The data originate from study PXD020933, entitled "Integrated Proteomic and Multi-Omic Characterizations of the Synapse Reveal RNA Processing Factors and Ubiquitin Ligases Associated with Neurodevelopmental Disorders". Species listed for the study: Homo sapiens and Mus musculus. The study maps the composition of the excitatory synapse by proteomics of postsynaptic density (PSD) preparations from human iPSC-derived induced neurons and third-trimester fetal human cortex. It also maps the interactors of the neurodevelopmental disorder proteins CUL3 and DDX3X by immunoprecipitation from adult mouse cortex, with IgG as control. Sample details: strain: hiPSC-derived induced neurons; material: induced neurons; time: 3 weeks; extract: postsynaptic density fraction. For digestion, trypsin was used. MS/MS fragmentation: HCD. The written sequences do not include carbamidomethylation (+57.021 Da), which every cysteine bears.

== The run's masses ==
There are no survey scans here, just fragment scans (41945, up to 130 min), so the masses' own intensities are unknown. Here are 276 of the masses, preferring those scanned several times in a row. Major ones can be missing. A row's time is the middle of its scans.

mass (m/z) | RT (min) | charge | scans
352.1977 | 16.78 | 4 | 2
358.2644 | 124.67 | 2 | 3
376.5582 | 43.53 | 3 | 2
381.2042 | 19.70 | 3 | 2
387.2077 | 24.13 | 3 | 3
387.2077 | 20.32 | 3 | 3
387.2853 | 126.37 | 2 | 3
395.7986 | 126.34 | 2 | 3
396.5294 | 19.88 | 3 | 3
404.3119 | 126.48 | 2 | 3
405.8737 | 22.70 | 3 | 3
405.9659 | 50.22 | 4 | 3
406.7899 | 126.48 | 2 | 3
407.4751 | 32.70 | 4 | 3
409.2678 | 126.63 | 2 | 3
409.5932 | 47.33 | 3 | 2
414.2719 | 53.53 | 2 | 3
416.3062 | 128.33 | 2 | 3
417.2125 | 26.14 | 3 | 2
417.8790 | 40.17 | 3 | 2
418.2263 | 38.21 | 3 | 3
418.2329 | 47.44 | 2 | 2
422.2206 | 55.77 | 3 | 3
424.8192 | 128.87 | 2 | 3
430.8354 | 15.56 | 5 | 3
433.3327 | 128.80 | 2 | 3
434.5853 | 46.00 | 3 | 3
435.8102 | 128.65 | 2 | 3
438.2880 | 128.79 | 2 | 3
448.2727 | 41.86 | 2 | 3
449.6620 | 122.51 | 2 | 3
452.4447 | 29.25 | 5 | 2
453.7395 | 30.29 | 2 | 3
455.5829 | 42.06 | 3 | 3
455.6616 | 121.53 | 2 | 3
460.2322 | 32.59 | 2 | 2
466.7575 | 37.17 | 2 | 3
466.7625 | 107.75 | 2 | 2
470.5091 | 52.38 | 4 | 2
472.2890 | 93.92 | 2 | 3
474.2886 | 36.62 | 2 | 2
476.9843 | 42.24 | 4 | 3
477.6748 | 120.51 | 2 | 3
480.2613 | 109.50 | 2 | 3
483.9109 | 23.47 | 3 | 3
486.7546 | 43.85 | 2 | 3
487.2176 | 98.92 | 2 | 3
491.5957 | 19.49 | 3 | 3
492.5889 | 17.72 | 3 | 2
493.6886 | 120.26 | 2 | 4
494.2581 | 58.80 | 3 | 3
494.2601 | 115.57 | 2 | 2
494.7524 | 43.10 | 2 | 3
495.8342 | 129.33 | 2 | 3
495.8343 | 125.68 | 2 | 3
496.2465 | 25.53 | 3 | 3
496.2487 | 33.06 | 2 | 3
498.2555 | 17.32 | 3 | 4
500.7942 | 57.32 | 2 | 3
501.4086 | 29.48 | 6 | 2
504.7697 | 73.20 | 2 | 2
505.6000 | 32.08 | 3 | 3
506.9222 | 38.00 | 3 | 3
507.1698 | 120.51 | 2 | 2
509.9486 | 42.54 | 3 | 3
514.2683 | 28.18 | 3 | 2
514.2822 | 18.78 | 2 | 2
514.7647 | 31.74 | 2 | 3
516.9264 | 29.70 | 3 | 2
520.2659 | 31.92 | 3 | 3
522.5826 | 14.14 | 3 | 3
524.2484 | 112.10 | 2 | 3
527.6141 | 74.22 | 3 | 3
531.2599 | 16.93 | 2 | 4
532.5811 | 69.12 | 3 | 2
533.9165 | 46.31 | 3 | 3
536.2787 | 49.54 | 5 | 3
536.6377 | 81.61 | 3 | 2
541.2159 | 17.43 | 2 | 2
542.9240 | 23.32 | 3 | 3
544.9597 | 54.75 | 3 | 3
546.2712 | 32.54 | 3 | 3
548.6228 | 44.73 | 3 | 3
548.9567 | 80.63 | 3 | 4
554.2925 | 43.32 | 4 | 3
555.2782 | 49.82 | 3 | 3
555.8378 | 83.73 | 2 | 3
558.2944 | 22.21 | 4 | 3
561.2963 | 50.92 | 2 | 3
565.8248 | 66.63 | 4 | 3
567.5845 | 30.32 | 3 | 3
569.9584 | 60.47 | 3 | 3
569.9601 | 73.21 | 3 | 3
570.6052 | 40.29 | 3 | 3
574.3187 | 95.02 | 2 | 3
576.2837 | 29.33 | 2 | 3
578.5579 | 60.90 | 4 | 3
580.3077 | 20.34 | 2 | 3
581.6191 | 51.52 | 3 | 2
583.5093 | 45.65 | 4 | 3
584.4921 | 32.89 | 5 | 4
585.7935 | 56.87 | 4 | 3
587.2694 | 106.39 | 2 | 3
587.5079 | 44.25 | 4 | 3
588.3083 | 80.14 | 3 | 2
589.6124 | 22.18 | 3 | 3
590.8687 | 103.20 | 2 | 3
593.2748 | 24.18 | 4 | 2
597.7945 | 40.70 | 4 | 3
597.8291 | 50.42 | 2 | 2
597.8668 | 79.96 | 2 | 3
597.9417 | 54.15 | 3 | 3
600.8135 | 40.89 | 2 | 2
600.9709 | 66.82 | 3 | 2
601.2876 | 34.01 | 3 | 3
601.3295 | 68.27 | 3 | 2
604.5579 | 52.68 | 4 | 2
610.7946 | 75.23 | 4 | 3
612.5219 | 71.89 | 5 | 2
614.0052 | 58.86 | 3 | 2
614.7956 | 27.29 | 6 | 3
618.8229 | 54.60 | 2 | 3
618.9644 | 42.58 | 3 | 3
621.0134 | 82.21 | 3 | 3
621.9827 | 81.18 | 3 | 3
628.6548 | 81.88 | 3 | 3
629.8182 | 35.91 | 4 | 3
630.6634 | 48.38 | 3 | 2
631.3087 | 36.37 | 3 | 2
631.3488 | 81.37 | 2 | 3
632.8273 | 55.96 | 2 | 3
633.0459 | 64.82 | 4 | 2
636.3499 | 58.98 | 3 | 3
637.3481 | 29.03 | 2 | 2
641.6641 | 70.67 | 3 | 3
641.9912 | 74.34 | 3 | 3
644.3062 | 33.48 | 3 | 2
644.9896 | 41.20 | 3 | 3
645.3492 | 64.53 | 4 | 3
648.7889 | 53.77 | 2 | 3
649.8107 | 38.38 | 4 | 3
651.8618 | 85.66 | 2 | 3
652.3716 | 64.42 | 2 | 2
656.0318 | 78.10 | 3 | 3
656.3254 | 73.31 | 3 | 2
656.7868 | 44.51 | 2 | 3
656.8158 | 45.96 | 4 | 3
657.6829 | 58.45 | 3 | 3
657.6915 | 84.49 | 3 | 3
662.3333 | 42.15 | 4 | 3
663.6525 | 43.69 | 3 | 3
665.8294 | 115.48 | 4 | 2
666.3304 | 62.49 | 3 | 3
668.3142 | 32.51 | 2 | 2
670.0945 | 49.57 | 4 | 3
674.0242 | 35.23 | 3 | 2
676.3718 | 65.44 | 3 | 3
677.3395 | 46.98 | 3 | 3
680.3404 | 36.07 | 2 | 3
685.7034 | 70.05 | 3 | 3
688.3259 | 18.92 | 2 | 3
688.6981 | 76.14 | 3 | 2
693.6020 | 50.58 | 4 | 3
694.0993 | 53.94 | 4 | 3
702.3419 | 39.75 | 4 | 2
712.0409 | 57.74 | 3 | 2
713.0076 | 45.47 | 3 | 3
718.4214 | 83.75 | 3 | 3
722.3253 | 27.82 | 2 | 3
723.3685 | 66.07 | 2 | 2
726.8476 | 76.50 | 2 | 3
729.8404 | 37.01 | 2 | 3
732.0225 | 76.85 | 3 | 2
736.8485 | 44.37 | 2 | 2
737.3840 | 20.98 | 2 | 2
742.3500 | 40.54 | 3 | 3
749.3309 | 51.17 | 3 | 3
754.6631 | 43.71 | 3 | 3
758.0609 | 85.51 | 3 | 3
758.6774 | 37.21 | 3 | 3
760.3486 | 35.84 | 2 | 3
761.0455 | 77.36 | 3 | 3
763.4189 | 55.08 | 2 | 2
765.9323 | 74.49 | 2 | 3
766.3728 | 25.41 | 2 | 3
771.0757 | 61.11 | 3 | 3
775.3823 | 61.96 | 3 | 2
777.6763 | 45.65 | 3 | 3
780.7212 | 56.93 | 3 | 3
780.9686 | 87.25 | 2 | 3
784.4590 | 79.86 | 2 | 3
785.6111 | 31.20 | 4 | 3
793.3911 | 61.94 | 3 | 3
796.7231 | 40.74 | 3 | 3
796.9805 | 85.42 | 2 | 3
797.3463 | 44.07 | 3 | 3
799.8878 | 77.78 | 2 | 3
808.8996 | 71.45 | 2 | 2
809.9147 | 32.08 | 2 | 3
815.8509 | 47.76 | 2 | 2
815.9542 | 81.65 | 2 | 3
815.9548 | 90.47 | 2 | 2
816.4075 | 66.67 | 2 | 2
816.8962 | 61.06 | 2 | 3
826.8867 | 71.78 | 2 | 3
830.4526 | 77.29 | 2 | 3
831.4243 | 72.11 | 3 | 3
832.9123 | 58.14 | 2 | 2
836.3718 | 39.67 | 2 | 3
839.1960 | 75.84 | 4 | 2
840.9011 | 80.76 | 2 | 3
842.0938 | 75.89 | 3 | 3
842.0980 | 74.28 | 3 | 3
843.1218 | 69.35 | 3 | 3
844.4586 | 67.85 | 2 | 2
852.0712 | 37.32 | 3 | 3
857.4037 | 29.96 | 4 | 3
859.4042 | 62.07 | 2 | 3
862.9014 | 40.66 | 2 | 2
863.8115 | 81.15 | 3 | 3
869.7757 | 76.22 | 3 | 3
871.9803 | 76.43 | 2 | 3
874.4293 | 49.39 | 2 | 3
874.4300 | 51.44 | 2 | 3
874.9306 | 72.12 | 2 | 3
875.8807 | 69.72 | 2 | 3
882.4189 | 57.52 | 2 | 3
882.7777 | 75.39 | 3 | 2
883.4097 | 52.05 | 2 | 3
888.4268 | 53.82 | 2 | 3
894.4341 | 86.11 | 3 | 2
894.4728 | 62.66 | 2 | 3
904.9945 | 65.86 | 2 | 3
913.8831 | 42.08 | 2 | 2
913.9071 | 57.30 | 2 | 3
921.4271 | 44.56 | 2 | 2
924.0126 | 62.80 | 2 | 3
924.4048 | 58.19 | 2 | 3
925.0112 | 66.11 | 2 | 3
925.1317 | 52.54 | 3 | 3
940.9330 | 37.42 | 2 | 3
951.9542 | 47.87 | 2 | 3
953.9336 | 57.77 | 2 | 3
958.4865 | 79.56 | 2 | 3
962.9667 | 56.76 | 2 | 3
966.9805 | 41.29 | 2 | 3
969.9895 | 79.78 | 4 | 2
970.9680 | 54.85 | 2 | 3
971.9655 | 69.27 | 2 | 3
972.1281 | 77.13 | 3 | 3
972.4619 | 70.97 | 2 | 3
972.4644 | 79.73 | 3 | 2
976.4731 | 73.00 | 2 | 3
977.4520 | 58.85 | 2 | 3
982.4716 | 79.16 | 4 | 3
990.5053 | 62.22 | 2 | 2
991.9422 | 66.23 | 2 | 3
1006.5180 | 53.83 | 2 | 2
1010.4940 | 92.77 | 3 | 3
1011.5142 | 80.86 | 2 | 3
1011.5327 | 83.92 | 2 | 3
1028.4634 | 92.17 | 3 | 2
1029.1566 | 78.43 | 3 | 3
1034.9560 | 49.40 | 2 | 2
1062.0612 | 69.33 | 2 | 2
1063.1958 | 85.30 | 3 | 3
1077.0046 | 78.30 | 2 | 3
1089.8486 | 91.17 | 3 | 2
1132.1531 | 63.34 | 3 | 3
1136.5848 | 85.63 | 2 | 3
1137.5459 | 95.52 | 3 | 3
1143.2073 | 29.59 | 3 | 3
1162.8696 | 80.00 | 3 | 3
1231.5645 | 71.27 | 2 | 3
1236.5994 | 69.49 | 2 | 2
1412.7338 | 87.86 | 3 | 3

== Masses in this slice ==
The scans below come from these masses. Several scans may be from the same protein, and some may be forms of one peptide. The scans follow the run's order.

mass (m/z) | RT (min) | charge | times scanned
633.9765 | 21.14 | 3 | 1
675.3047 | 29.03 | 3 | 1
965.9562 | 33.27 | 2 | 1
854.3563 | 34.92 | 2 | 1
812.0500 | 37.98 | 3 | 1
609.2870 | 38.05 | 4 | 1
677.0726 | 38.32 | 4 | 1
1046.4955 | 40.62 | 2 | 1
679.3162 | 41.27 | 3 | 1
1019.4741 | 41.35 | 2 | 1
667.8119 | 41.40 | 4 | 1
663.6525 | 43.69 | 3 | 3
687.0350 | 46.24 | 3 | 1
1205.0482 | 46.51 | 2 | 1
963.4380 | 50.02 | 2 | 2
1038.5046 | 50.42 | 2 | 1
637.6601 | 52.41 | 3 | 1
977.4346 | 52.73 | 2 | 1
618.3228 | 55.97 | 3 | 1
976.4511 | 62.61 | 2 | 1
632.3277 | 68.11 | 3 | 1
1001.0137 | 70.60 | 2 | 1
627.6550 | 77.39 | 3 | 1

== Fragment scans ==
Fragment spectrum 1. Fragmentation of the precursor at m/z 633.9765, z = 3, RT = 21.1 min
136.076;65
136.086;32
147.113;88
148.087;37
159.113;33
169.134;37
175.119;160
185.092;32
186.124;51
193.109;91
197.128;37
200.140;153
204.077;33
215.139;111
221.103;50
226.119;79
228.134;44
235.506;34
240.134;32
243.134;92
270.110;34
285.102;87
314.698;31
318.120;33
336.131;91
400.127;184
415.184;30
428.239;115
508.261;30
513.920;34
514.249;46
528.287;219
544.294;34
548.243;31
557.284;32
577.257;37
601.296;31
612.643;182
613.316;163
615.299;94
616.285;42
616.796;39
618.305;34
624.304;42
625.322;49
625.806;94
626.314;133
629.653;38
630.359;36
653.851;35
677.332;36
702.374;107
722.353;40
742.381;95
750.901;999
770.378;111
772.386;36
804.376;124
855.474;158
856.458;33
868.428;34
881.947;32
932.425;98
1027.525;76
Candidate peptides:
- HM[Oxidation]DPPPAPVQDRSPSPR 90%
Source protein: Microtubule-associated protein 1B (MAP1B, P46821)
Interpreted peaks: 750.901 is y(14)(2+), 400.127 is b(3), 612.643 is prec-CH4SO(3+), 175.119 is y(1), 702.374 is y(13)(2+), 742.381 is y(14)-NH3(2+), 336.131 is b(3)-CH4SO, 285.102 is b(2), 221.103 is b(2)-CH4SO, 653.851 is y(12)(2+), 881.947 is y(16)(2+)

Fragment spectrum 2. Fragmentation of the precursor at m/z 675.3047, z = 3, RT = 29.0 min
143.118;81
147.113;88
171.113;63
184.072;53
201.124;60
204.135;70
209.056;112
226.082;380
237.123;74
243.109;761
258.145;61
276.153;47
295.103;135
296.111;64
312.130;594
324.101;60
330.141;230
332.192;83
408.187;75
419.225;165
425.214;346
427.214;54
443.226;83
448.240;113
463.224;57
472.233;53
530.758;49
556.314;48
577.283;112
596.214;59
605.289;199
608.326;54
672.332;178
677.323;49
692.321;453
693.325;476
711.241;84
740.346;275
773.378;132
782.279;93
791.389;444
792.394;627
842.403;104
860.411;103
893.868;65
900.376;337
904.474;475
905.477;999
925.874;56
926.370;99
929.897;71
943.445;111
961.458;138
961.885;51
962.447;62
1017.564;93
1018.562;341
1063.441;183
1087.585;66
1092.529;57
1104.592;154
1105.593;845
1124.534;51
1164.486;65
Candidate peptides:
- TTRTPDTSTYCYETAEK 99%
Source protein: Microtubule-associated protein 1B (MAP1B, P46821)
Interpreted peaks: 900.376 is y(7), 740.346 is y(6), 1063.441 is y(8), 672.332 is b(6), 961.458 is b(9), 773.378 is b(7), 448.240 is y(4), 577.283 is y(5), 943.445 is b(9)-H2O, 842.403 is b(8)-H2O, 860.411 is b(8), 147.113 is y(1), 443.226 is b(4)-NH3, 1164.486 is y(9), 258.145 is y(2)-H2O, 276.153 is y(2)
Probable second peptide in the scan: NQSIIVSGESGAGK (2+, m/z 673.85): 204.135 is y(2), 243.109 is b(2), 330.141 is b(3), 332.192 is y(4), 419.225 is y(5), 605.289 is y(7), 692.321 is y(8), 791.389 is y(9), 904.474 is y(10), 1017.564 is y(11), 1104.592 is y(12)

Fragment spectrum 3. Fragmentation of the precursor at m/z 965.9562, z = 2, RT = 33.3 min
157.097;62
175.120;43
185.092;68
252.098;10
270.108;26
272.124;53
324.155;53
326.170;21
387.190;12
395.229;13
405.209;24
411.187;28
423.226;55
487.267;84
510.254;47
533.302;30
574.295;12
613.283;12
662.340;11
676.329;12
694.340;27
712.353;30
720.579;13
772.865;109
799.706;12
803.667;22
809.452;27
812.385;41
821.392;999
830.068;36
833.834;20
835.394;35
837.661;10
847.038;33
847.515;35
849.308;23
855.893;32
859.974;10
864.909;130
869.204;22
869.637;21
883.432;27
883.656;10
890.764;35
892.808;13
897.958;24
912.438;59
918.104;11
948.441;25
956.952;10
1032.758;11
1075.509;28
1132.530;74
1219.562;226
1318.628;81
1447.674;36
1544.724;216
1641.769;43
Candidate peptides:
- TTSPPEVSGYSYEKTER 99%
Source protein: Microtubule-associated protein 1B (MAP1B, P46821)
Interpreted peaks: 821.392 is y(14)(2+), 1219.562 is y(10), 1544.724 is y(13), 864.909 is y(15)(2+), 772.865 is y(13)(2+), 1318.628 is y(11), 1132.530 is y(9), 185.092 is b(2)-H2O, 912.438 is y(7), 423.226 is internal PPEV, 324.155 is internal PPE, 272.124 is b(3)-H2O, 510.254 is internal PPEVS, 1641.769 is y(14), 175.120 is y(1), 812.385 is y(14)-H2O(2+), 1447.674 is y(12), 855.893 is y(15)-H2O(2+), 533.302 is y(4), 712.353 is b(7), 1075.509 is y(8), 411.187 is internal SPPE, 694.340 is b(7)-H2O, 405.209 is y(3), 326.170 is internal PEV, 613.283 is b(6), 387.190 is b(4), 662.340 is y(5), 956.952 is prec-H2O(2+)

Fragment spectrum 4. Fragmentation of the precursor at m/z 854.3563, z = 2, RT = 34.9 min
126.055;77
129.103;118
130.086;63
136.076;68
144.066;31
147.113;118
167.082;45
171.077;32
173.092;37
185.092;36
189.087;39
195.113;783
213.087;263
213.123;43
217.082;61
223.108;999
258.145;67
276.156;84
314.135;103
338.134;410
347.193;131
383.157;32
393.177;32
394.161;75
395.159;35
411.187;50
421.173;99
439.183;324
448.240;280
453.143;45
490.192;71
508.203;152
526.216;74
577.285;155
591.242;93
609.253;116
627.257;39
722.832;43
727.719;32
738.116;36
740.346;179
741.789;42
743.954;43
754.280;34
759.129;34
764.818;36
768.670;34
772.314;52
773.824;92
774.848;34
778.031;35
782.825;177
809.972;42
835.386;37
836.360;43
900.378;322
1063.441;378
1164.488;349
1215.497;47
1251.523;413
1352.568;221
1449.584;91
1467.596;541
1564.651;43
Relative to scan 2, the neutral mass is about 316.19 Da lighter. Shared peaks include that scan's y(1), y(2), y(4), y(5), y(6), y(7), y(8) and y(9).
Candidate peptides:
- [Acetyl]-TPDTSTYCYETAEK 80%
Source protein: Microtubule-associated protein 1B (MAP1B, P46821), if the peptide is right
Interpreted peaks: 223.108 is b(2)-H2O, 1467.596 is y(12), 1251.523 is y(10), 338.134 is b(3)-H2O, 1063.441 is y(8), 1164.488 is y(9), 439.183 is b(4)-H2O, 900.378 is y(7), 448.240 is y(4), 213.087 is internal PD, 1352.568 is y(11), 740.346 is y(6), 782.825 is y(13)(2+), 577.285 is y(5), 347.193 is y(3), 147.113 is y(1), 129.103 is y(1)-H2O, 314.135 is internal PDT, 773.824 is y(13)-H2O(2+), 1449.584 is y(12)-H2O, 276.156 is y(2), 394.161 is internal YET, 526.216 is b(5)-H2O, 136.076 is imm(Y), 258.145 is y(2)-H2O, 130.086 is y(1)-NH3, 217.082 is internal DT, 453.143 is internal CYE, 213.123 is a(2), 1564.651 is y(13), 627.257 is b(6)-H2O, 189.087 is internal TS, 173.092 is internal TA, 185.092 is internal PD-CO, 171.077 is internal TS-H2O, 144.066 is b(1)

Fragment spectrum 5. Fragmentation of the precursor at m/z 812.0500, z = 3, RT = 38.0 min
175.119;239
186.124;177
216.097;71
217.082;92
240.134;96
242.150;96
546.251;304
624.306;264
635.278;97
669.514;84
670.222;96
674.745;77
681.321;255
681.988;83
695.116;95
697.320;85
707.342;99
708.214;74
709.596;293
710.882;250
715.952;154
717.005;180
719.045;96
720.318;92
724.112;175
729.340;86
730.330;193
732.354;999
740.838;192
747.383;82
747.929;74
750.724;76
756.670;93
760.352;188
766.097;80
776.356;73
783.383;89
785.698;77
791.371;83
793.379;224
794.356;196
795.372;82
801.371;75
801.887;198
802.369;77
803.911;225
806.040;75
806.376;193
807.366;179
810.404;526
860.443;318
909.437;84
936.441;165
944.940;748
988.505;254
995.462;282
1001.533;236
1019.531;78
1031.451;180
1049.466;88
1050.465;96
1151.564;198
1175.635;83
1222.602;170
Candidate peptides:
- DSGGKTPGDFSYAYQKPEETTR 90%
Source protein: Microtubule-associated protein 1B (MAP1B, P46821)
Interpreted peaks: 732.354 is y(6), 944.940 is y(16)(2+), 860.443 is y(7), 546.251 is b(6), 995.462 is y(17)(2+), 988.505 is y(8), 175.119 is y(1), 1151.564 is y(9), 801.887 is y(13)-NH3(2+), 806.376 is prec-NH3(3+), 1031.451 is b(11)-H2O, 186.124 is internal GK, 1222.602 is y(10), 936.441 is y(16)-NH3(2+), 1050.465 is b(11) M+1, 1049.466 is b(11), 801.371 is y(13)-H2O(2+), 806.040 is prec-H2O(3+)

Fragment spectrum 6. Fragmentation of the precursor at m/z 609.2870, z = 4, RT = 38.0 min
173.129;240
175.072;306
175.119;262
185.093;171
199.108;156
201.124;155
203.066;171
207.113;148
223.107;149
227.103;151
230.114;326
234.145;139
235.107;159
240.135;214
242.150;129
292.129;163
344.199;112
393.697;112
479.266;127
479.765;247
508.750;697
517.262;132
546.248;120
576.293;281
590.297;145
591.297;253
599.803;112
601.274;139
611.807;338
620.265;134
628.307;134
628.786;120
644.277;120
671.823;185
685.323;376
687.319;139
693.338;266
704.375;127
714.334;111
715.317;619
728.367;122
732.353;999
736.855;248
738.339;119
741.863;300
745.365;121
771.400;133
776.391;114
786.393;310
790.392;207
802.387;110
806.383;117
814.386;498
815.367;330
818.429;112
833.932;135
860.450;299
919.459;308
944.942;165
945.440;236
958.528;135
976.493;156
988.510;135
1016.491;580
Same neutral mass as scan 5, at another charge and at about the same time. Recurring here: scan 5's b(6), y(1), y(6), y(7), y(8) and y(16)(2+).
Candidate peptides:
- DSGGKTPGDFSYAYQKPEETTR 99%
Source protein: Microtubule-associated protein 1B (MAP1B, P46821)
Interpreted peaks: 732.353 is y(6), 611.807 is y(10)(2+), 175.072 is a(2), 860.450 is y(7), 576.293 is y(9)(2+), 693.338 is y(11)(2+), 175.119 is y(1), 736.855 is y(12)(2+), 945.440 is y(16)(2+) M+1, 203.066 is b(2), 944.942 is y(16)(2+), 223.107 is b(5)(2+), 988.510 is y(8), 546.248 is b(6), 714.334 is y(6)-H2O

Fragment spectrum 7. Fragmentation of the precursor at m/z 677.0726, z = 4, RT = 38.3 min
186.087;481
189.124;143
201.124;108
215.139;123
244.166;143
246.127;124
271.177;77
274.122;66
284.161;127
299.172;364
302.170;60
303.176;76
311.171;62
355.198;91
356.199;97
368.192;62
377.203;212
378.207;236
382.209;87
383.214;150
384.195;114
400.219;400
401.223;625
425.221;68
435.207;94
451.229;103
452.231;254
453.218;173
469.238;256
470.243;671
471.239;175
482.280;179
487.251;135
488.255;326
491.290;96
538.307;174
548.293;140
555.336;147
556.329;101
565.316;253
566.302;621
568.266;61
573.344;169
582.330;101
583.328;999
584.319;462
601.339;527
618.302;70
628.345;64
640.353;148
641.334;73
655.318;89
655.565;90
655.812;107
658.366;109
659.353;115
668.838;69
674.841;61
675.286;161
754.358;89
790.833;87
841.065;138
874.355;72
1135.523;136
Candidate peptides:
- SPSEARQDVDLCLVSSCEYKHPK 60%
Source protein: Microtubule-associated protein 1B (MAP1B, P46821), if the peptide is right
Interpreted peaks: 244.166 is y(2), 841.065 is y(21)(3+), 1135.523 is y(9), 655.812 is y(22)(4+) M+2, 655.565 is y(22)(4+) M+1, 655.318 is y(22)(4+), 754.358 is y(12)(2+), 568.266 is y(9)(2+)

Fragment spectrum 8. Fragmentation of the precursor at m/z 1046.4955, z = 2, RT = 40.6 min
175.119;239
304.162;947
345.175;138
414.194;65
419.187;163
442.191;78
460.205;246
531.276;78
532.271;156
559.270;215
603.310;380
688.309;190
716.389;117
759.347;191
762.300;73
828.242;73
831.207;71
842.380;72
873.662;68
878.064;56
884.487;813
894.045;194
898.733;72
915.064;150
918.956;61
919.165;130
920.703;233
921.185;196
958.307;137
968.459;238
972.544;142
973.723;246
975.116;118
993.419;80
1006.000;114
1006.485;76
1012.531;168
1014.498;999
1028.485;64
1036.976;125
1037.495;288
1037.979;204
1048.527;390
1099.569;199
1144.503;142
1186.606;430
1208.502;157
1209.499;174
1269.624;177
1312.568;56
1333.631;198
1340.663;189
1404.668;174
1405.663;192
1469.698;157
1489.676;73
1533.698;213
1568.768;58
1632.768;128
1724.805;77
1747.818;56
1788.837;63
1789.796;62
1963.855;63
Candidate peptides:
- KTDDVEAM[Oxidation]SSQPALALDER 99%
Source protein: Microtubule-associated protein 1B (MAP1B, P46821)
Interpreted peaks: 1014.498 is prec-CH4SO(2+), 304.162 is y(2), 884.487 is y(8), 1186.606 is y(11), 603.310 is y(5), 1037.495 is prec-H2O(2+), 460.205 is b(4), 175.119 is y(1), 559.270 is b(5), 1533.698 is y(14), 1037.979 is prec-NH3(2+), 1099.569 is y(10), 1333.631 is y(12), 1405.663 is y(13) M+1, 759.347 is b(7), 688.309 is b(6), 1209.499 is b(11) M+1, 1404.668 is y(13), 1012.531 is y(9), 419.187 is y(3), 1208.502 is b(11), 532.271 is y(4), 1144.503 is b(11)-CH4SO, 345.175 is b(3), 1632.768 is y(15), 716.389 is y(6), 993.419 is b(9), 531.276 is a(5), 442.191 is b(4)-H2O, 1489.676 is b(14), 842.380 is b(8)-CH4SO, 1788.837 is b(17), 1963.855 is y(18), 1747.818 is y(16)

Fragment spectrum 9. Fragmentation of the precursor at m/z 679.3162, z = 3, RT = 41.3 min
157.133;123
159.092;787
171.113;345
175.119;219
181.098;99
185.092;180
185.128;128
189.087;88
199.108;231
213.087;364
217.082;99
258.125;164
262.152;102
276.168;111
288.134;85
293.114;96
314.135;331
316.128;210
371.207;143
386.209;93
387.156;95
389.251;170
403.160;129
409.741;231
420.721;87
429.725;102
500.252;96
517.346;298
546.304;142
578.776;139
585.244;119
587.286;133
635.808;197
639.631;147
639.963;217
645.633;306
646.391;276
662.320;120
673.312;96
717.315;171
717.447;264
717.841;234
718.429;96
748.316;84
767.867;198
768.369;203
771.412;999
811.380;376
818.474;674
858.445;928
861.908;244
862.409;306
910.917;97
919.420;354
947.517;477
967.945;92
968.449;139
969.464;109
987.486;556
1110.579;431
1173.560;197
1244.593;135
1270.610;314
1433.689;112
Candidate peptides:
- TPDTSTYCYETAEKITR 99%
Source protein: Microtubule-associated protein 1B (MAP1B, P46821)
Interpreted peaks: 818.474 is y(7), 947.517 is y(8), 1110.579 is y(9), 811.380 is y(13)(2+), 213.087 is internal PD, 919.420 is y(15)(2+), 171.113 is a(2), 314.135 is b(3), 1270.610 is y(10), 645.633 is y(16)(3+), 862.409 is y(14)(2+) M+1, 517.346 is y(4), 646.391 is y(5), 861.908 is y(14)(2+), 409.741 is y(7)(2+), 199.108 is b(2), 175.119 is y(1), 768.369 is y(12)(2+) M+1, 767.867 is y(12)(2+), 635.808 is y(10)(2+), 185.092 is internal PD-CO, 389.251 is y(3), 968.449 is y(16)(2+) M+1, 276.168 is y(2), 217.082 is internal DT, 181.098 is b(2)-H2O, 673.312 is prec-H2O(3+), 293.114 is internal YE, 967.945 is y(16)(2+), 189.087 is internal TS, 748.316 is b(7)-H2O

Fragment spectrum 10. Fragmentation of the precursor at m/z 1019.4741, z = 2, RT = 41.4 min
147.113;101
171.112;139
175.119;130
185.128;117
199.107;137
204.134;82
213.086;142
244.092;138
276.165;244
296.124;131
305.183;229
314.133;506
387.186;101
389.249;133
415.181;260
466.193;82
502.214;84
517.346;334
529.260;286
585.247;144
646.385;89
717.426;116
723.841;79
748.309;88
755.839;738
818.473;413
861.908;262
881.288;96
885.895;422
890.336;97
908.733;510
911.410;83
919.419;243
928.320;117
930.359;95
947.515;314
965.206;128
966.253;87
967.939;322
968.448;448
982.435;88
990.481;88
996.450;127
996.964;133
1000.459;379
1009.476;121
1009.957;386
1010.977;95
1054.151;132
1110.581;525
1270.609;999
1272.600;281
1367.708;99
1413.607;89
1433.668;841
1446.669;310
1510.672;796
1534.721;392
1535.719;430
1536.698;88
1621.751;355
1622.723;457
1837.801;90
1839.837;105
Candidate peptides:
- TPDTSTYCYETAEKITR with an M+2 precursor 99%
Source protein: Microtubule-associated protein 1B (MAP1B, P46821)
Interpreted peaks: 1270.609 is y(10), 1433.668 is y(11), 1110.581 is y(9), 314.133 is b(3), 968.448 is y(16)(2+) M+1, 1535.719 is y(12) M+1, 818.473 is y(7), 1534.721 is y(12), 1009.957 is prec-NH3(2+), 1621.751 is y(13), 517.346 is y(4), 967.939 is y(16)(2+), 947.515 is y(8), 861.908 is y(14)(2+), 415.181 is b(4), 276.165 is y(2), 919.419 is y(15)(2+), 585.247 is b(6)-H2O, 213.086 is internal PD, 171.112 is a(2), 199.107 is b(2), 389.249 is y(3), 296.124 is b(3)-H2O, 175.119 is y(1), 1009.476 is prec-H2O(2+), 717.426 is y(6), 387.186 is a(4), 1837.801 is y(15), 646.385 is y(5), 748.309 is b(7)-H2O, 502.214 is b(5)

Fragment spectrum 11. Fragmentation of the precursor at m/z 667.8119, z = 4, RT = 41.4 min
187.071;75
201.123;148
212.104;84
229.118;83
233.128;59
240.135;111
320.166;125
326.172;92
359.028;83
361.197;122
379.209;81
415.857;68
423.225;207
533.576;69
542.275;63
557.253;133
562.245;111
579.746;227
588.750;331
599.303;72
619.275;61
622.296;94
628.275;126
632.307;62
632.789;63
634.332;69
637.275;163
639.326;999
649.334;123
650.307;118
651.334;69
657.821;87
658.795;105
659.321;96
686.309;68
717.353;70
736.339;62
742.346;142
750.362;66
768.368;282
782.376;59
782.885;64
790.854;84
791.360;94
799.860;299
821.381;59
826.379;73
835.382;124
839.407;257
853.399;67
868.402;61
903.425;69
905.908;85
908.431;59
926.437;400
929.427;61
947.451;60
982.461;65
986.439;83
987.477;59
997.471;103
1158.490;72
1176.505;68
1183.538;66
Candidate peptides:
- EKTATCHSSSSPPIDAASAEPYGFR with an M+2 precursor 99%
Source protein: Microtubule-associated protein 1B (MAP1B, P46821)
Interpreted peaks: 639.326 is y(5), 926.437 is y(8), 588.750 is b(11)(2+), 799.860 is b(15)(2+), 768.368 is y(6), 839.407 is y(7), 579.746 is b(11)-H2O(2+), 423.225 is internal PPID, 637.275 is b(12)(2+), 201.123 is internal ID-CO, 742.346 is b(14)(2+), 557.253 is b(16)(3+), 628.275 is b(12)-H2O(2+), 320.166 is y(5)(2+), 835.382 is b(16)(2+), 361.197 is y(3)-H2O, 240.135 is b(2)-H2O, 997.471 is y(9), 622.296 is y(5)-NH3, 791.360 is b(15)-H2O(2+) M+1, 326.172 is internal PID, 905.908 is b(18)-NH3(2+), 790.854 is b(15)-H2O(2+), 229.118 is internal ID, 379.209 is y(3), 187.071 is internal DA, 826.379 is b(16)-H2O(2+), 1158.490 is b(11)-H2O, 533.576 is b(15)(3+), 1176.505 is b(11), 1183.538 is y(11), 750.362 is y(6)-H2O, 542.275 is y(4), 908.431 is y(8)-H2O

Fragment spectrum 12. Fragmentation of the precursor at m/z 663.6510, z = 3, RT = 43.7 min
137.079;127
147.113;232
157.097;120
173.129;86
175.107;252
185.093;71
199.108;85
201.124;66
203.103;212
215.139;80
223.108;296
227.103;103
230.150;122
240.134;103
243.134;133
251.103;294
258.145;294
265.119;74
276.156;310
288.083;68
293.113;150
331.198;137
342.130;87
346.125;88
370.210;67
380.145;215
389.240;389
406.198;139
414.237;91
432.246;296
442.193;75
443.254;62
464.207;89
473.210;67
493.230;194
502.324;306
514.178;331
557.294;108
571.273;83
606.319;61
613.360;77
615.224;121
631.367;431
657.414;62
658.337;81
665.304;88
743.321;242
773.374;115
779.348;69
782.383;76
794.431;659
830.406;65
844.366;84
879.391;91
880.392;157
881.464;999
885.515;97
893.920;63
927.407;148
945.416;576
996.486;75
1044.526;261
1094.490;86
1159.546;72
Candidate peptides:
- TTKTPEDGDYSYEIIEK 99%
Source protein: Microtubule-associated protein 1B (MAP1B, P46821)
Interpreted peaks: 881.464 is y(7), 794.431 is y(6), 945.416 is b(9), 631.367 is y(5), 389.240 is y(3), 514.178 is internal PEDGD, 276.156 is y(2), 502.324 is y(4), 432.246 is b(4), 223.108 is internal YS-CO, 251.103 is internal YS, 258.145 is y(2)-H2O, 1044.526 is y(8), 175.107 is a(2), 147.113 is y(1), 380.145 is internal SYE, 203.103 is b(2), 493.230 is internal SYEI, 293.113 is internal YE, 927.407 is b(9)-H2O, 406.198 is internal YEI, 331.198 is b(3), 243.134 is internal EI, 230.150 is internal TK, 157.097 is b(3)-H2O(2+), 773.374 is b(7), 227.103 is internal PE, 414.237 is b(4)-H2O, 464.207 is b(9)-H2O(2+), 342.130 is internal PED, 199.108 is internal TP, 571.273 is y(9)-H2O(2+), 658.337 is b(6), 215.139 is internal EI-CO, 613.360 is y(5)-H2O, 265.119 is internal YE-CO, 1159.546 is y(9), 185.093 is b(2)-H2O, 779.348 is y(13)(2+), 288.083 is internal DGD, 473.210 is b(9)(2+), 893.920 is y(15)(2+)

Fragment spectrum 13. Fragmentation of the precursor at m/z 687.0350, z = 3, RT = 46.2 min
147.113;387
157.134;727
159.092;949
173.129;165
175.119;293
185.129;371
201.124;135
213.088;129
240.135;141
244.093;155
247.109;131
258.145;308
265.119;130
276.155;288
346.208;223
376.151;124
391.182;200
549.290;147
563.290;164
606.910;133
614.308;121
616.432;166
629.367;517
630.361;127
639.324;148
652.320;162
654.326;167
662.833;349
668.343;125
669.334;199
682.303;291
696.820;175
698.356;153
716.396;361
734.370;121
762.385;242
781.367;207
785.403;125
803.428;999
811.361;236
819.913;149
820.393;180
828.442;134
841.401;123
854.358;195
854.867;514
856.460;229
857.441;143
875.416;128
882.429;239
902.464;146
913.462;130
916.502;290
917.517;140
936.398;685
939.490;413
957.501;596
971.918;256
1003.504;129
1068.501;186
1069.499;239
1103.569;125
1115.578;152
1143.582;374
Candidate peptides:
- VIRGEETATWISSPSVAQK 99%
Source protein: cAMP and cAMP-inhibited cGMP 3',5'-cyclic phosphodiesterase 10A (PDE10A, Q9Y233)
Interpreted peaks: 803.428 is y(8), 159.092 is imm(W), 957.501 is b(9), 629.367 is y(6), 939.490 is b(9)-H2O, 147.113 is y(1), 1143.582 is b(10), 716.396 is y(7), 258.145 is y(2)-NH3, 916.502 is y(9), 856.460 is b(8), 346.208 is y(3), 563.290 is b(10)-H2O(2+), 1115.578 is a(10), 857.441 is b(16)(2+), 785.403 is b(7)

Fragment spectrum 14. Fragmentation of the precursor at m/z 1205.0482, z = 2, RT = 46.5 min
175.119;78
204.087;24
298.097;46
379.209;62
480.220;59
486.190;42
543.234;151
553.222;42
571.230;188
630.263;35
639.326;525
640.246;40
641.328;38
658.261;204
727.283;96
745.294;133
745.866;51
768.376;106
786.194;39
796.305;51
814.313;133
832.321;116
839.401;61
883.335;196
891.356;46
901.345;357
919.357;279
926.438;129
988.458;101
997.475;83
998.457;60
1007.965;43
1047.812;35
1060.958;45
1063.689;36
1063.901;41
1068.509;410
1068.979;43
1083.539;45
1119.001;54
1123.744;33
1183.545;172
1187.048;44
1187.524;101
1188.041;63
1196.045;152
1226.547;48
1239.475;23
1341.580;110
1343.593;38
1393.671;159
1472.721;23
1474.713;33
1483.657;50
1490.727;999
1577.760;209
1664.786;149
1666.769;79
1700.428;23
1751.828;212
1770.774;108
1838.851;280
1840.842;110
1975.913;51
Candidate peptides:
- TATCHSSSSPPIDAASAEPYGFR 99%
Source protein: Microtubule-associated protein 1B (MAP1B, P46821)
Interpreted peaks: 1490.727 is y(14), 639.326 is y(5), 1068.509 is y(10), 901.345 is b(9)-H2O, 1838.851 is y(18), 919.357 is b(9), 1751.828 is y(17), 1577.760 is y(15), 658.261 is b(6), 571.230 is b(5), 1183.545 is y(11), 1393.671 is y(13), 1196.045 is prec-H2O(2+), 543.234 is a(5), 1664.786 is y(16), 745.294 is b(7), 814.313 is b(8)-H2O, 926.438 is y(8), 832.321 is b(8), 1341.580 is b(13), 1770.774 is b(18), 988.458 is y(19)(2+), 727.283 is b(7)-H2O, 997.475 is y(9), 175.119 is y(1), 379.209 is y(3), 839.401 is y(7), 1119.001 is y(21)(2+), 745.866 is y(14)(2+), 1975.913 is y(19), 1483.657 is b(15), 1226.547 is b(12), 298.097 is internal CH, 553.222 is b(5)-H2O, 640.246 is b(6)-H2O, 630.263 is a(6), 1472.721 is y(14)-H2O

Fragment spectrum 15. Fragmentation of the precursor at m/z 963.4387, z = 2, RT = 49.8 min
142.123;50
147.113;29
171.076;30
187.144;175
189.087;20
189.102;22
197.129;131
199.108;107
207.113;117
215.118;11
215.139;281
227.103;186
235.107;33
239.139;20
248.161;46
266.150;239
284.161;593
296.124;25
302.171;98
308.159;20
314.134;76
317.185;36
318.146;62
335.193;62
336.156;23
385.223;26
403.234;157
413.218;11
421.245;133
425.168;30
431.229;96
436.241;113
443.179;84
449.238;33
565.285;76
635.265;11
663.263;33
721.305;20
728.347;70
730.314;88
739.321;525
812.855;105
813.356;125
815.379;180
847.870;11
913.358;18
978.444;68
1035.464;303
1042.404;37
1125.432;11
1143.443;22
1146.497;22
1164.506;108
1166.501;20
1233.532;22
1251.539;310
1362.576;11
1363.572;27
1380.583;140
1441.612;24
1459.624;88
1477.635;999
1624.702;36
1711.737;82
Candidate peptides:
- ITSFPESEGYSYETSTK 99%
Source protein: Microtubule-associated protein 1B (MAP1B, P46821)
Interpreted peaks: 1477.635 is y(13), 284.161 is b(3)-H2O, 739.321 is y(13)(2+), 1251.539 is y(11), 1035.464 is y(9), 215.139 is b(2), 227.103 is internal PE, 815.379 is y(7), 187.144 is a(2), 1380.583 is y(12), 421.245 is a(4), 197.129 is b(2)-H2O, 813.356 is y(14)(2+) M+1, 207.113 is internal SF-CO, 436.241 is y(4), 1164.506 is y(10), 199.108 is internal PE-CO, 812.855 is y(14)(2+), 302.171 is b(3), 431.229 is b(4)-H2O, 1459.624 is y(13)-H2O, 730.314 is y(13)-H2O(2+), 443.179 is internal PESE, 1711.737 is y(15), 565.285 is y(5), 314.134 is internal PES, 728.347 is y(6), 978.444 is y(8), 335.193 is y(3), 318.146 is internal TSF-H2O, 248.161 is y(2), 1624.702 is y(14), 317.185 is y(3)-H2O, 663.263 is internal PESEGY, 449.238 is b(4), 235.107 is internal SF, 171.076 is internal TS-H2O, 147.113 is y(1), 296.124 is internal PES-H2O, 336.156 is internal TSF, 1146.497 is y(10)-H2O, 1233.532 is y(11)-H2O, 189.087 is internal TS, 1362.576 is y(12)-H2O

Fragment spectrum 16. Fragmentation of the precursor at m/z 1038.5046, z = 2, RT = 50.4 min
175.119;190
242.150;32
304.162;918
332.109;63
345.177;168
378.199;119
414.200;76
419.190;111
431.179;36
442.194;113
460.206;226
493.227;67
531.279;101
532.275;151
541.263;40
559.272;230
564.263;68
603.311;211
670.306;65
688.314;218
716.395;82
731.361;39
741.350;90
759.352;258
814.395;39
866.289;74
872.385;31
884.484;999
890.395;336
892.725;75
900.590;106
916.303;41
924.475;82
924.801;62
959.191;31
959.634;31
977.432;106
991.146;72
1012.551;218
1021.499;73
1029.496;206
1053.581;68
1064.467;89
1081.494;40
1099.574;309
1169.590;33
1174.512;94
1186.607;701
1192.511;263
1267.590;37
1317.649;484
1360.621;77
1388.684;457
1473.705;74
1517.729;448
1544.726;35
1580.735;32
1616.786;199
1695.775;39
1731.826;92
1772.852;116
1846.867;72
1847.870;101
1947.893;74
Compared with scan 8, this peptide measures about 15.98 Da lighter. Recurring here: scan 8's y(3), y(4), y(5), y(6), y(8), y(9), y(10) and y(11). Shifted by that mass: that scan's b(9) to 977.432, b(11) to 1192.511, b(14) to 1473.705, b(17) to 1772.852, y(12) to 1317.649.
Candidate peptides:
- KTDDVEAMSSQPALALDER 99%
Source protein: Microtubule-associated protein 1B (MAP1B, P46821)
Interpreted peaks: 884.484 is y(8), 304.162 is y(2), 1186.607 is y(11), 1317.649 is y(12), 1388.684 is y(13), 1517.729 is y(14), 890.395 is b(8), 1099.574 is y(10), 1192.511 is b(11), 759.352 is b(7), 559.272 is b(5), 460.206 is b(4), 688.314 is b(6), 1012.551 is y(9), 603.311 is y(5), 1029.496 is prec-H2O(2+), 1616.786 is y(15), 175.119 is y(1), 345.177 is b(3), 532.275 is y(4), 1772.852 is b(17), 442.194 is b(4)-H2O, 419.190 is y(3), 977.432 is b(9), 1847.870 is y(17) M+1, 531.279 is a(5), 1174.512 is b(11)-H2O, 1731.826 is y(16), 741.350 is b(7)-H2O, 1064.467 is b(10), 716.395 is y(6), 1360.621 is b(13), 1473.705 is b(14), 1947.893 is y(18), 1846.867 is y(17), 670.306 is b(6)-H2O, 332.109 is internal TDD, 541.263 is b(5)-H2O, 731.361 is a(7), 431.179 is internal TDDV, 1544.726 is b(15), 1169.590 is y(11)-NH3, 872.385 is b(8)-H2O

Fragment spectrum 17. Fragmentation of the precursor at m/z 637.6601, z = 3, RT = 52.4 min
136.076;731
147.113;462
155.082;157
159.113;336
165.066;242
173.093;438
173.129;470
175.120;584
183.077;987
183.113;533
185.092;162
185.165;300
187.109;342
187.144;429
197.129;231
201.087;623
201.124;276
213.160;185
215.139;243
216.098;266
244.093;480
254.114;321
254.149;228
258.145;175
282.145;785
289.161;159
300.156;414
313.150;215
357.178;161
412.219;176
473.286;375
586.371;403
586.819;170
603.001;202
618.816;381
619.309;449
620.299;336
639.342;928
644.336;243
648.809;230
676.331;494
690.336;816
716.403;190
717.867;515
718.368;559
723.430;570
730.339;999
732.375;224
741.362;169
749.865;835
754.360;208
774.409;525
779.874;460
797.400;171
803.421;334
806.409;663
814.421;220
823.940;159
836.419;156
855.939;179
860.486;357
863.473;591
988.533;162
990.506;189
Candidate peptides:
- [Acetyl]-ASVLFDTM[Oxidation]QHHLALNR 85%
Source protein: Microtubule-associated protein 1B (MAP1B, P46821)
Interpreted peaks: 183.077 is b(2)-H2O, 749.865 is y(12)(2+), 282.145 is b(3)-H2O, 806.409 is y(13)(2+), 201.087 is b(2), 175.120 is y(1), 723.430 is y(6), 718.368 is y(12)-CH4SO(2+) M+1, 774.409 is y(13)-CH4SO(2+), 717.867 is y(12)-CH4SO(2+), 676.331 is y(11)(2+), 173.093 is a(2), 300.156 is b(3), 586.371 is y(5), 618.816 is y(10)(2+), 473.286 is y(4), 860.486 is y(7), 644.336 is y(11)-CH4SO(2+), 855.939 is y(14)(2+), 797.400 is y(13)-H2O(2+), 586.819 is y(10)-CH4SO(2+), 741.362 is y(12)-NH3(2+), 988.533 is y(8), 823.940 is y(14)-CH4SO(2+), 289.161 is y(2)

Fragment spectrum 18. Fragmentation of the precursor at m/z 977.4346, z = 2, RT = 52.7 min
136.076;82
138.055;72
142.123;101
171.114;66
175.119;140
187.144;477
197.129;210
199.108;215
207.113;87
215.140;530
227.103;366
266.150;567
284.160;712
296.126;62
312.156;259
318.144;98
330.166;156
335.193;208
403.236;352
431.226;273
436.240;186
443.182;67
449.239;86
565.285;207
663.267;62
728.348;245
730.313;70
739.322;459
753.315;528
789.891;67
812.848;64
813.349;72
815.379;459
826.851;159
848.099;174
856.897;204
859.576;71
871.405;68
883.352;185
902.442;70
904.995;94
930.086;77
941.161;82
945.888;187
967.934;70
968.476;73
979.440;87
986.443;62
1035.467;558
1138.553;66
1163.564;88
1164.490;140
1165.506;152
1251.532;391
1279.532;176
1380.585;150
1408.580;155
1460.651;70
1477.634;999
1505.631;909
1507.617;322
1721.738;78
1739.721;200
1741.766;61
Against scan 15, this peptide measures about 27.99 Da heavier. Shared peaks include that scan's b(2), b(4), y(3), y(4), y(5), y(6), y(7) and y(9). Moved by the same mass, divided by the ion's charge: scan 15's y(11) to 1279.532, y(12) to 1408.580, y(13) to 1505.631, y(13)(2+) to 753.315, y(14)(2+) to 826.851.
Candidate peptides:
- ITSFPES[Formyl]EGYSYETSTK 80%
- ITS[Formyl]FPESEGYSYETSTK 5%
Source protein: Microtubule-associated protein 1B (MAP1B, P46821)
Interpreted peaks for the leading candidate: 1505.631 is y(13), 284.160 is b(3)-H2O, 1035.467 is y(9), 215.140 is b(2), 753.315 is y(13)(2+), 187.144 is a(2), 815.379 is y(7), 227.103 is internal PE, 431.226 is b(4)-H2O, 728.348 is y(6), 199.108 is internal PE-CO, 197.129 is b(2)-H2O, 335.193 is y(3), 565.285 is y(5), 1739.721 is y(15), 436.240 is y(4), 1279.532 is y(11), 826.851 is y(14)(2+), 1408.580 is y(12), 449.239 is b(4), 136.076 is imm(Y)

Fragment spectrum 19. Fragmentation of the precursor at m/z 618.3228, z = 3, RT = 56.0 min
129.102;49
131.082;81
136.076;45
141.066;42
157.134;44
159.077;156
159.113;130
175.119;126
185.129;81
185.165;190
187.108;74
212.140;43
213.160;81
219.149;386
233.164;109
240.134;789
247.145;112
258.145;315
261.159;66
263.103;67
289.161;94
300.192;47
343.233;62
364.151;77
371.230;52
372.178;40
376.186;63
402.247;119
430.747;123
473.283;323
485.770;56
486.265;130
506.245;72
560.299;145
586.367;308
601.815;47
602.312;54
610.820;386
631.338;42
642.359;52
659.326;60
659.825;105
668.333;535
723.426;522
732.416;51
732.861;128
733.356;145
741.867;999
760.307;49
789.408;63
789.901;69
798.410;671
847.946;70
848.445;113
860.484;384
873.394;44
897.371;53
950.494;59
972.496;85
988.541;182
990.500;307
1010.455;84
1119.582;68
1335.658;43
Compared with scan 17, this peptide measures about 58.01 Da lighter. Shared peaks include that scan's y(1), y(2), y(4), y(5), y(6), y(7) and y(8).
Candidate peptides:
- ASVLFDTMQHHLALNR 99%
Source protein: Microtubule-associated protein 1B (MAP1B, P46821)
Interpreted peaks: 741.867 is y(12)(2+), 240.134 is b(3)-H2O, 798.410 is y(13)(2+), 668.333 is y(11)(2+), 723.426 is y(6), 610.820 is y(10)(2+), 860.484 is y(7), 473.283 is y(4), 258.145 is b(3), 586.367 is y(5), 185.165 is internal VL-CO, 988.541 is y(8), 159.077 is b(2), 560.299 is y(9)(2+), 733.356 is y(12)-NH3(2+), 159.113 is internal SV-CO, 486.265 is y(8)-NH3(2+), 732.861 is y(12)-H2O(2+), 175.119 is y(1), 430.747 is y(7)(2+), 402.247 is y(3), 848.445 is y(14)(2+) M+1, 233.164 is internal LF-CO, 659.825 is y(11)-NH3(2+), 289.161 is y(2), 185.129 is internal LA, 131.082 is a(2), 213.160 is internal VL, 364.151 is internal FDT, 187.108 is internal SV, 847.946 is y(14)(2+), 789.901 is y(13)-NH3(2+), 1119.582 is y(9), 263.103 is internal FD, 261.159 is internal LF, 789.408 is y(13)-H2O(2+), 376.186 is internal LFD, 343.233 is a(4), 659.326 is y(11)-H2O(2+), 602.312 is y(10)-NH3(2+), 371.230 is b(4), 300.192 is internal SVL, 601.815 is y(10)-H2O(2+), 157.134 is internal LA-CO, 1335.658 is y(11), 141.066 is b(2)-H2O

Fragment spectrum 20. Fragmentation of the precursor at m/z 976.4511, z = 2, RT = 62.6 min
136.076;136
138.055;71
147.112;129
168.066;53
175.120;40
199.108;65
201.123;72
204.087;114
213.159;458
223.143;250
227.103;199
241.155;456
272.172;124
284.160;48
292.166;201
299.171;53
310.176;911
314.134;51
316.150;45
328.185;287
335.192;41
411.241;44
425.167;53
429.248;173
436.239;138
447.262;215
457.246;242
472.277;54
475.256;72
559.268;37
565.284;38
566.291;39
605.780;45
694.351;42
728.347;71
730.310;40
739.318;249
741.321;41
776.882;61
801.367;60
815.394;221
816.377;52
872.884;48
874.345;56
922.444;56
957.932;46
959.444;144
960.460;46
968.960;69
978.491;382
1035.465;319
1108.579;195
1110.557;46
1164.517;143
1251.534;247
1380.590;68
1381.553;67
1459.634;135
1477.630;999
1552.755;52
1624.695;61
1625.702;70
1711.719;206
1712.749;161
Relative to scan 15, the neutral mass is about 26.02 Da heavier. The peaks in common include that scan's y(9), y(10), y(11), y(12), y(13), y(13)(2+), y(14) and y(15). Moved by the same mass: scan 15's b(4) to 475.256.
Candidate peptides:
- [Delta:H(2)C(2)]-ITSFPESEGYSYETSTK 85%
Source protein: Microtubule-associated protein 1B (MAP1B, P46821)
Interpreted peaks: 1477.630 is y(13), 310.176 is b(3)-H2O, 213.159 is a(2), 241.155 is b(2), 1035.465 is y(9), 328.185 is b(3), 223.143 is b(2)-H2O, 739.318 is y(13)(2+), 1251.534 is y(11), 457.246 is b(4)-H2O, 447.262 is a(4), 1711.719 is y(15), 227.103 is internal PE, 1164.517 is y(10), 436.239 is y(4), 136.076 is imm(Y), 1459.634 is y(13)-H2O, 147.112 is y(1), 475.256 is b(4), 728.347 is y(6), 1625.702 is y(14) M+1, 1380.590 is y(12), 199.108 is internal PE-CO, 1624.695 is y(14), 314.134 is internal PES, 335.192 is y(3), 730.310 is y(13)-H2O(2+), 565.284 is y(5)

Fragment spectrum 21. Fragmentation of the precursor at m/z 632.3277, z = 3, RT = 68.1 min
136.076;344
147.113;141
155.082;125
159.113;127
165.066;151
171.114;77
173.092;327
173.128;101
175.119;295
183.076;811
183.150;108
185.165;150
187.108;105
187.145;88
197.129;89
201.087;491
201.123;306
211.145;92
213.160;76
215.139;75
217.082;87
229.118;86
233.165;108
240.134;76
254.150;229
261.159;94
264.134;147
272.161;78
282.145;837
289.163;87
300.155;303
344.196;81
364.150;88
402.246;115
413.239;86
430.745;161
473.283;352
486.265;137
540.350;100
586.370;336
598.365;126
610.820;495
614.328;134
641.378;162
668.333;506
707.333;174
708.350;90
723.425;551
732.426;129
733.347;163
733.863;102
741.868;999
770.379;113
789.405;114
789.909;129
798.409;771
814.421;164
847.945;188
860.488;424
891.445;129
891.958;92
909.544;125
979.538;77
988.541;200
Compared with scan 17, the neutral mass is about 16.00 Da lighter. Shared peaks include that scan's b(3), y(1), y(2), y(4), y(5), y(6), y(7) and y(8). Moved by the same mass, divided by the ion's charge: scan 17's y(10)(2+) to 610.820, y(11)(2+) to 668.333, y(12)(2+) to 741.868, y(13)(2+) to 798.409, y(14)(2+) to 847.945.
Candidate peptides:
- [Acetyl]-ASVLFDTMQHHLALNR 85%
Source protein: Microtubule-associated protein 1B (MAP1B, P46821)
Interpreted peaks: 741.868 is y(12)(2+), 282.145 is b(3)-H2O, 183.076 is b(2)-H2O, 798.409 is y(13)(2+), 723.425 is y(6), 668.333 is y(11)(2+), 610.820 is y(10)(2+), 201.087 is b(2), 860.488 is y(7), 473.283 is y(4), 586.370 is y(5), 173.092 is a(2), 300.155 is b(3), 175.119 is y(1), 988.541 is y(8), 847.945 is y(14)(2+), 733.347 is y(12)-NH3(2+), 430.745 is y(7)(2+), 185.165 is internal VL-CO, 486.265 is y(8)-NH3(2+), 789.909 is y(13)-H2O(2+) M+1, 159.113 is internal SV-CO, 402.246 is y(3), 789.405 is y(13)-H2O(2+), 233.165 is internal LF-CO, 187.108 is internal SV, 261.159 is internal LF, 364.150 is internal FDT, 289.163 is y(2), 217.082 is internal DT, 413.239 is b(4), 272.161 is a(3), 213.160 is internal VL

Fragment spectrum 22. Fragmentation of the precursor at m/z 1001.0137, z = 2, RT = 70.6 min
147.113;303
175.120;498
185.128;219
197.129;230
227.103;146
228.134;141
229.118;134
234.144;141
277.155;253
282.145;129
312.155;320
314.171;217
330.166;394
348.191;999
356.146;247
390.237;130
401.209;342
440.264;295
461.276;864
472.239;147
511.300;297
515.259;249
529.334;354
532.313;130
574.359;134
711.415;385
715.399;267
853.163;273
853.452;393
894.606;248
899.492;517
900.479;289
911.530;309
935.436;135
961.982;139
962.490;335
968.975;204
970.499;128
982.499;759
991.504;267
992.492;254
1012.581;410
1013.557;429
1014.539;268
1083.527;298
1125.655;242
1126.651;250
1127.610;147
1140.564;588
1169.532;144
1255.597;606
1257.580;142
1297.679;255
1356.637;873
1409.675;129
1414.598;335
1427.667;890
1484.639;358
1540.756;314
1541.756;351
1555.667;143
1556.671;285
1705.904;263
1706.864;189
Candidate peptides: no peptide assigned

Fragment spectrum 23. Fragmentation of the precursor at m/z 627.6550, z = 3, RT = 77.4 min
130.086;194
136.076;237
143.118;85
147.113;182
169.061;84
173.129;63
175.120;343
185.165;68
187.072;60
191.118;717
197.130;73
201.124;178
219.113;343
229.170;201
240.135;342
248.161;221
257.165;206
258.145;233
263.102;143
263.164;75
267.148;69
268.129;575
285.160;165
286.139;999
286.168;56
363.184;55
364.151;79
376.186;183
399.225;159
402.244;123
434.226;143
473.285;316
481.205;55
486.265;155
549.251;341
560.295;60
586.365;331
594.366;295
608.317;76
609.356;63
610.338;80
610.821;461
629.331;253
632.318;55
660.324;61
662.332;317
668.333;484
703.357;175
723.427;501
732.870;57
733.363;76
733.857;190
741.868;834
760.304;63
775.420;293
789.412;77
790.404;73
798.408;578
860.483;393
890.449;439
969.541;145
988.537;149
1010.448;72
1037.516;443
Compared with scan 19, the neutral mass is about 28.00 Da heavier. Recurring here: scan 19's y(6), y(7), y(8), y(9)(2+), y(10)(2+), y(11)(2+), y(12)(2+) and y(13)(2+). Moved by the same mass: that scan's b(2) to 187.072, b(3) to 286.139, b(4) to 399.225.
Candidate peptides:
- [Formyl]-ASVLFDTMQHHLALNR 65%
- AS[Formyl]VLFDTMQHHLALNR 25%
Source protein: Microtubule-associated protein 1B (MAP1B, P46821)
Interpreted peaks for the leading candidate: 286.139 is b(3), 741.868 is y(12)(2+), 798.408 is y(13)(2+), 268.129 is b(3)-H2O, 723.427 is y(6), 668.333 is y(11)(2+), 610.821 is y(10)(2+), 860.483 is y(7), 175.120 is y(1), 586.365 is y(5), 473.285 is y(4), 258.145 is a(3), 376.186 is internal LFD, 399.225 is b(4), 486.265 is y(8)-NH3(2+), 988.537 is y(8), 263.102 is internal FD, 402.244 is y(3), 169.061 is b(2)-H2O, 364.151 is internal FDT, 789.412 is y(13)-H2O(2+), 733.363 is y(12)-NH3(2+), 560.295 is y(9)(2+), 187.072 is b(2), 732.870 is y(12)-H2O(2+)

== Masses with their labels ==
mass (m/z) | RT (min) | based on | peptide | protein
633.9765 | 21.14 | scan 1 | HM[Oxidation]DPPPAPVQDRSPSPR | MAP1B
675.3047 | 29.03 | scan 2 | TTRTPDTSTYCYETAEK | MAP1B
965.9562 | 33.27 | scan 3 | TTSPPEVSGYSYEKTER | MAP1B
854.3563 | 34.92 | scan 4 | [Acetyl]-TPDTSTYCYETAEK (uncertain) | MAP1B, if the peptide is right
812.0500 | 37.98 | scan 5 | DSGGKTPGDFSYAYQKPEETTR | MAP1B
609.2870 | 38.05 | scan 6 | DSGGKTPGDFSYAYQKPEETTR | MAP1B
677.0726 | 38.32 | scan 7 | SPSEARQDVDLCLVSSCEYKHPK (uncertain) | MAP1B, if the peptide is right
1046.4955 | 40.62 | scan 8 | KTDDVEAM[Oxidation]SSQPALALDER | MAP1B
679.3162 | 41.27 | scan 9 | TPDTSTYCYETAEKITR | MAP1B
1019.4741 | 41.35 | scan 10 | TPDTSTYCYETAEKITR with an M+2 precursor | MAP1B
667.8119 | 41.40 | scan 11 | EKTATCHSSSSPPIDAASAEPYGFR with an M+2 precursor | MAP1B
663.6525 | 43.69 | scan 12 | TTKTPEDGDYSYEIIEK | MAP1B
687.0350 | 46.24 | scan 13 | VIRGEETATWISSPSVAQK | PDE10A
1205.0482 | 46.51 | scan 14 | TATCHSSSSPPIDAASAEPYGFR | MAP1B
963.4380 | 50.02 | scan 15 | ITSFPESEGYSYETSTK | MAP1B
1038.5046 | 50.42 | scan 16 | KTDDVEAMSSQPALALDER | MAP1B
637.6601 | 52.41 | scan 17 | [Acetyl]-ASVLFDTM[Oxidation]QHHLALNR | MAP1B
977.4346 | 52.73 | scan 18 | ITSFPES[Formyl]EGYSYETSTK (site uncertain) | MAP1B
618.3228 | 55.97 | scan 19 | ASVLFDTMQHHLALNR | MAP1B
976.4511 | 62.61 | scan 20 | [Delta:H(2)C(2)]-ITSFPESEGYSYETSTK | MAP1B
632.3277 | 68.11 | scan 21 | [Acetyl]-ASVLFDTMQHHLALNR | MAP1B
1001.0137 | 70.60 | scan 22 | not assigned | -
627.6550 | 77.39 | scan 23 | [Formyl]-ASVLFDTMQHHLALNR (site uncertain) | MAP1B

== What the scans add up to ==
- Scans 1, 2, 3, 5, 6, 8, 9, 10, 11, 12, 14, 15, 16, 17, 18, 19, 20, 21 and 23: 11 peptides of Microtubule-associated protein 1B (MAP1B, P46821). These scans cover residues 1477-1495, 1809-1849, 1859-1880, 1929-1945, 1963-1979, 2014-2050 and 2197-2213 of its 2468 residues. Scans 4 and 7 may belong here too.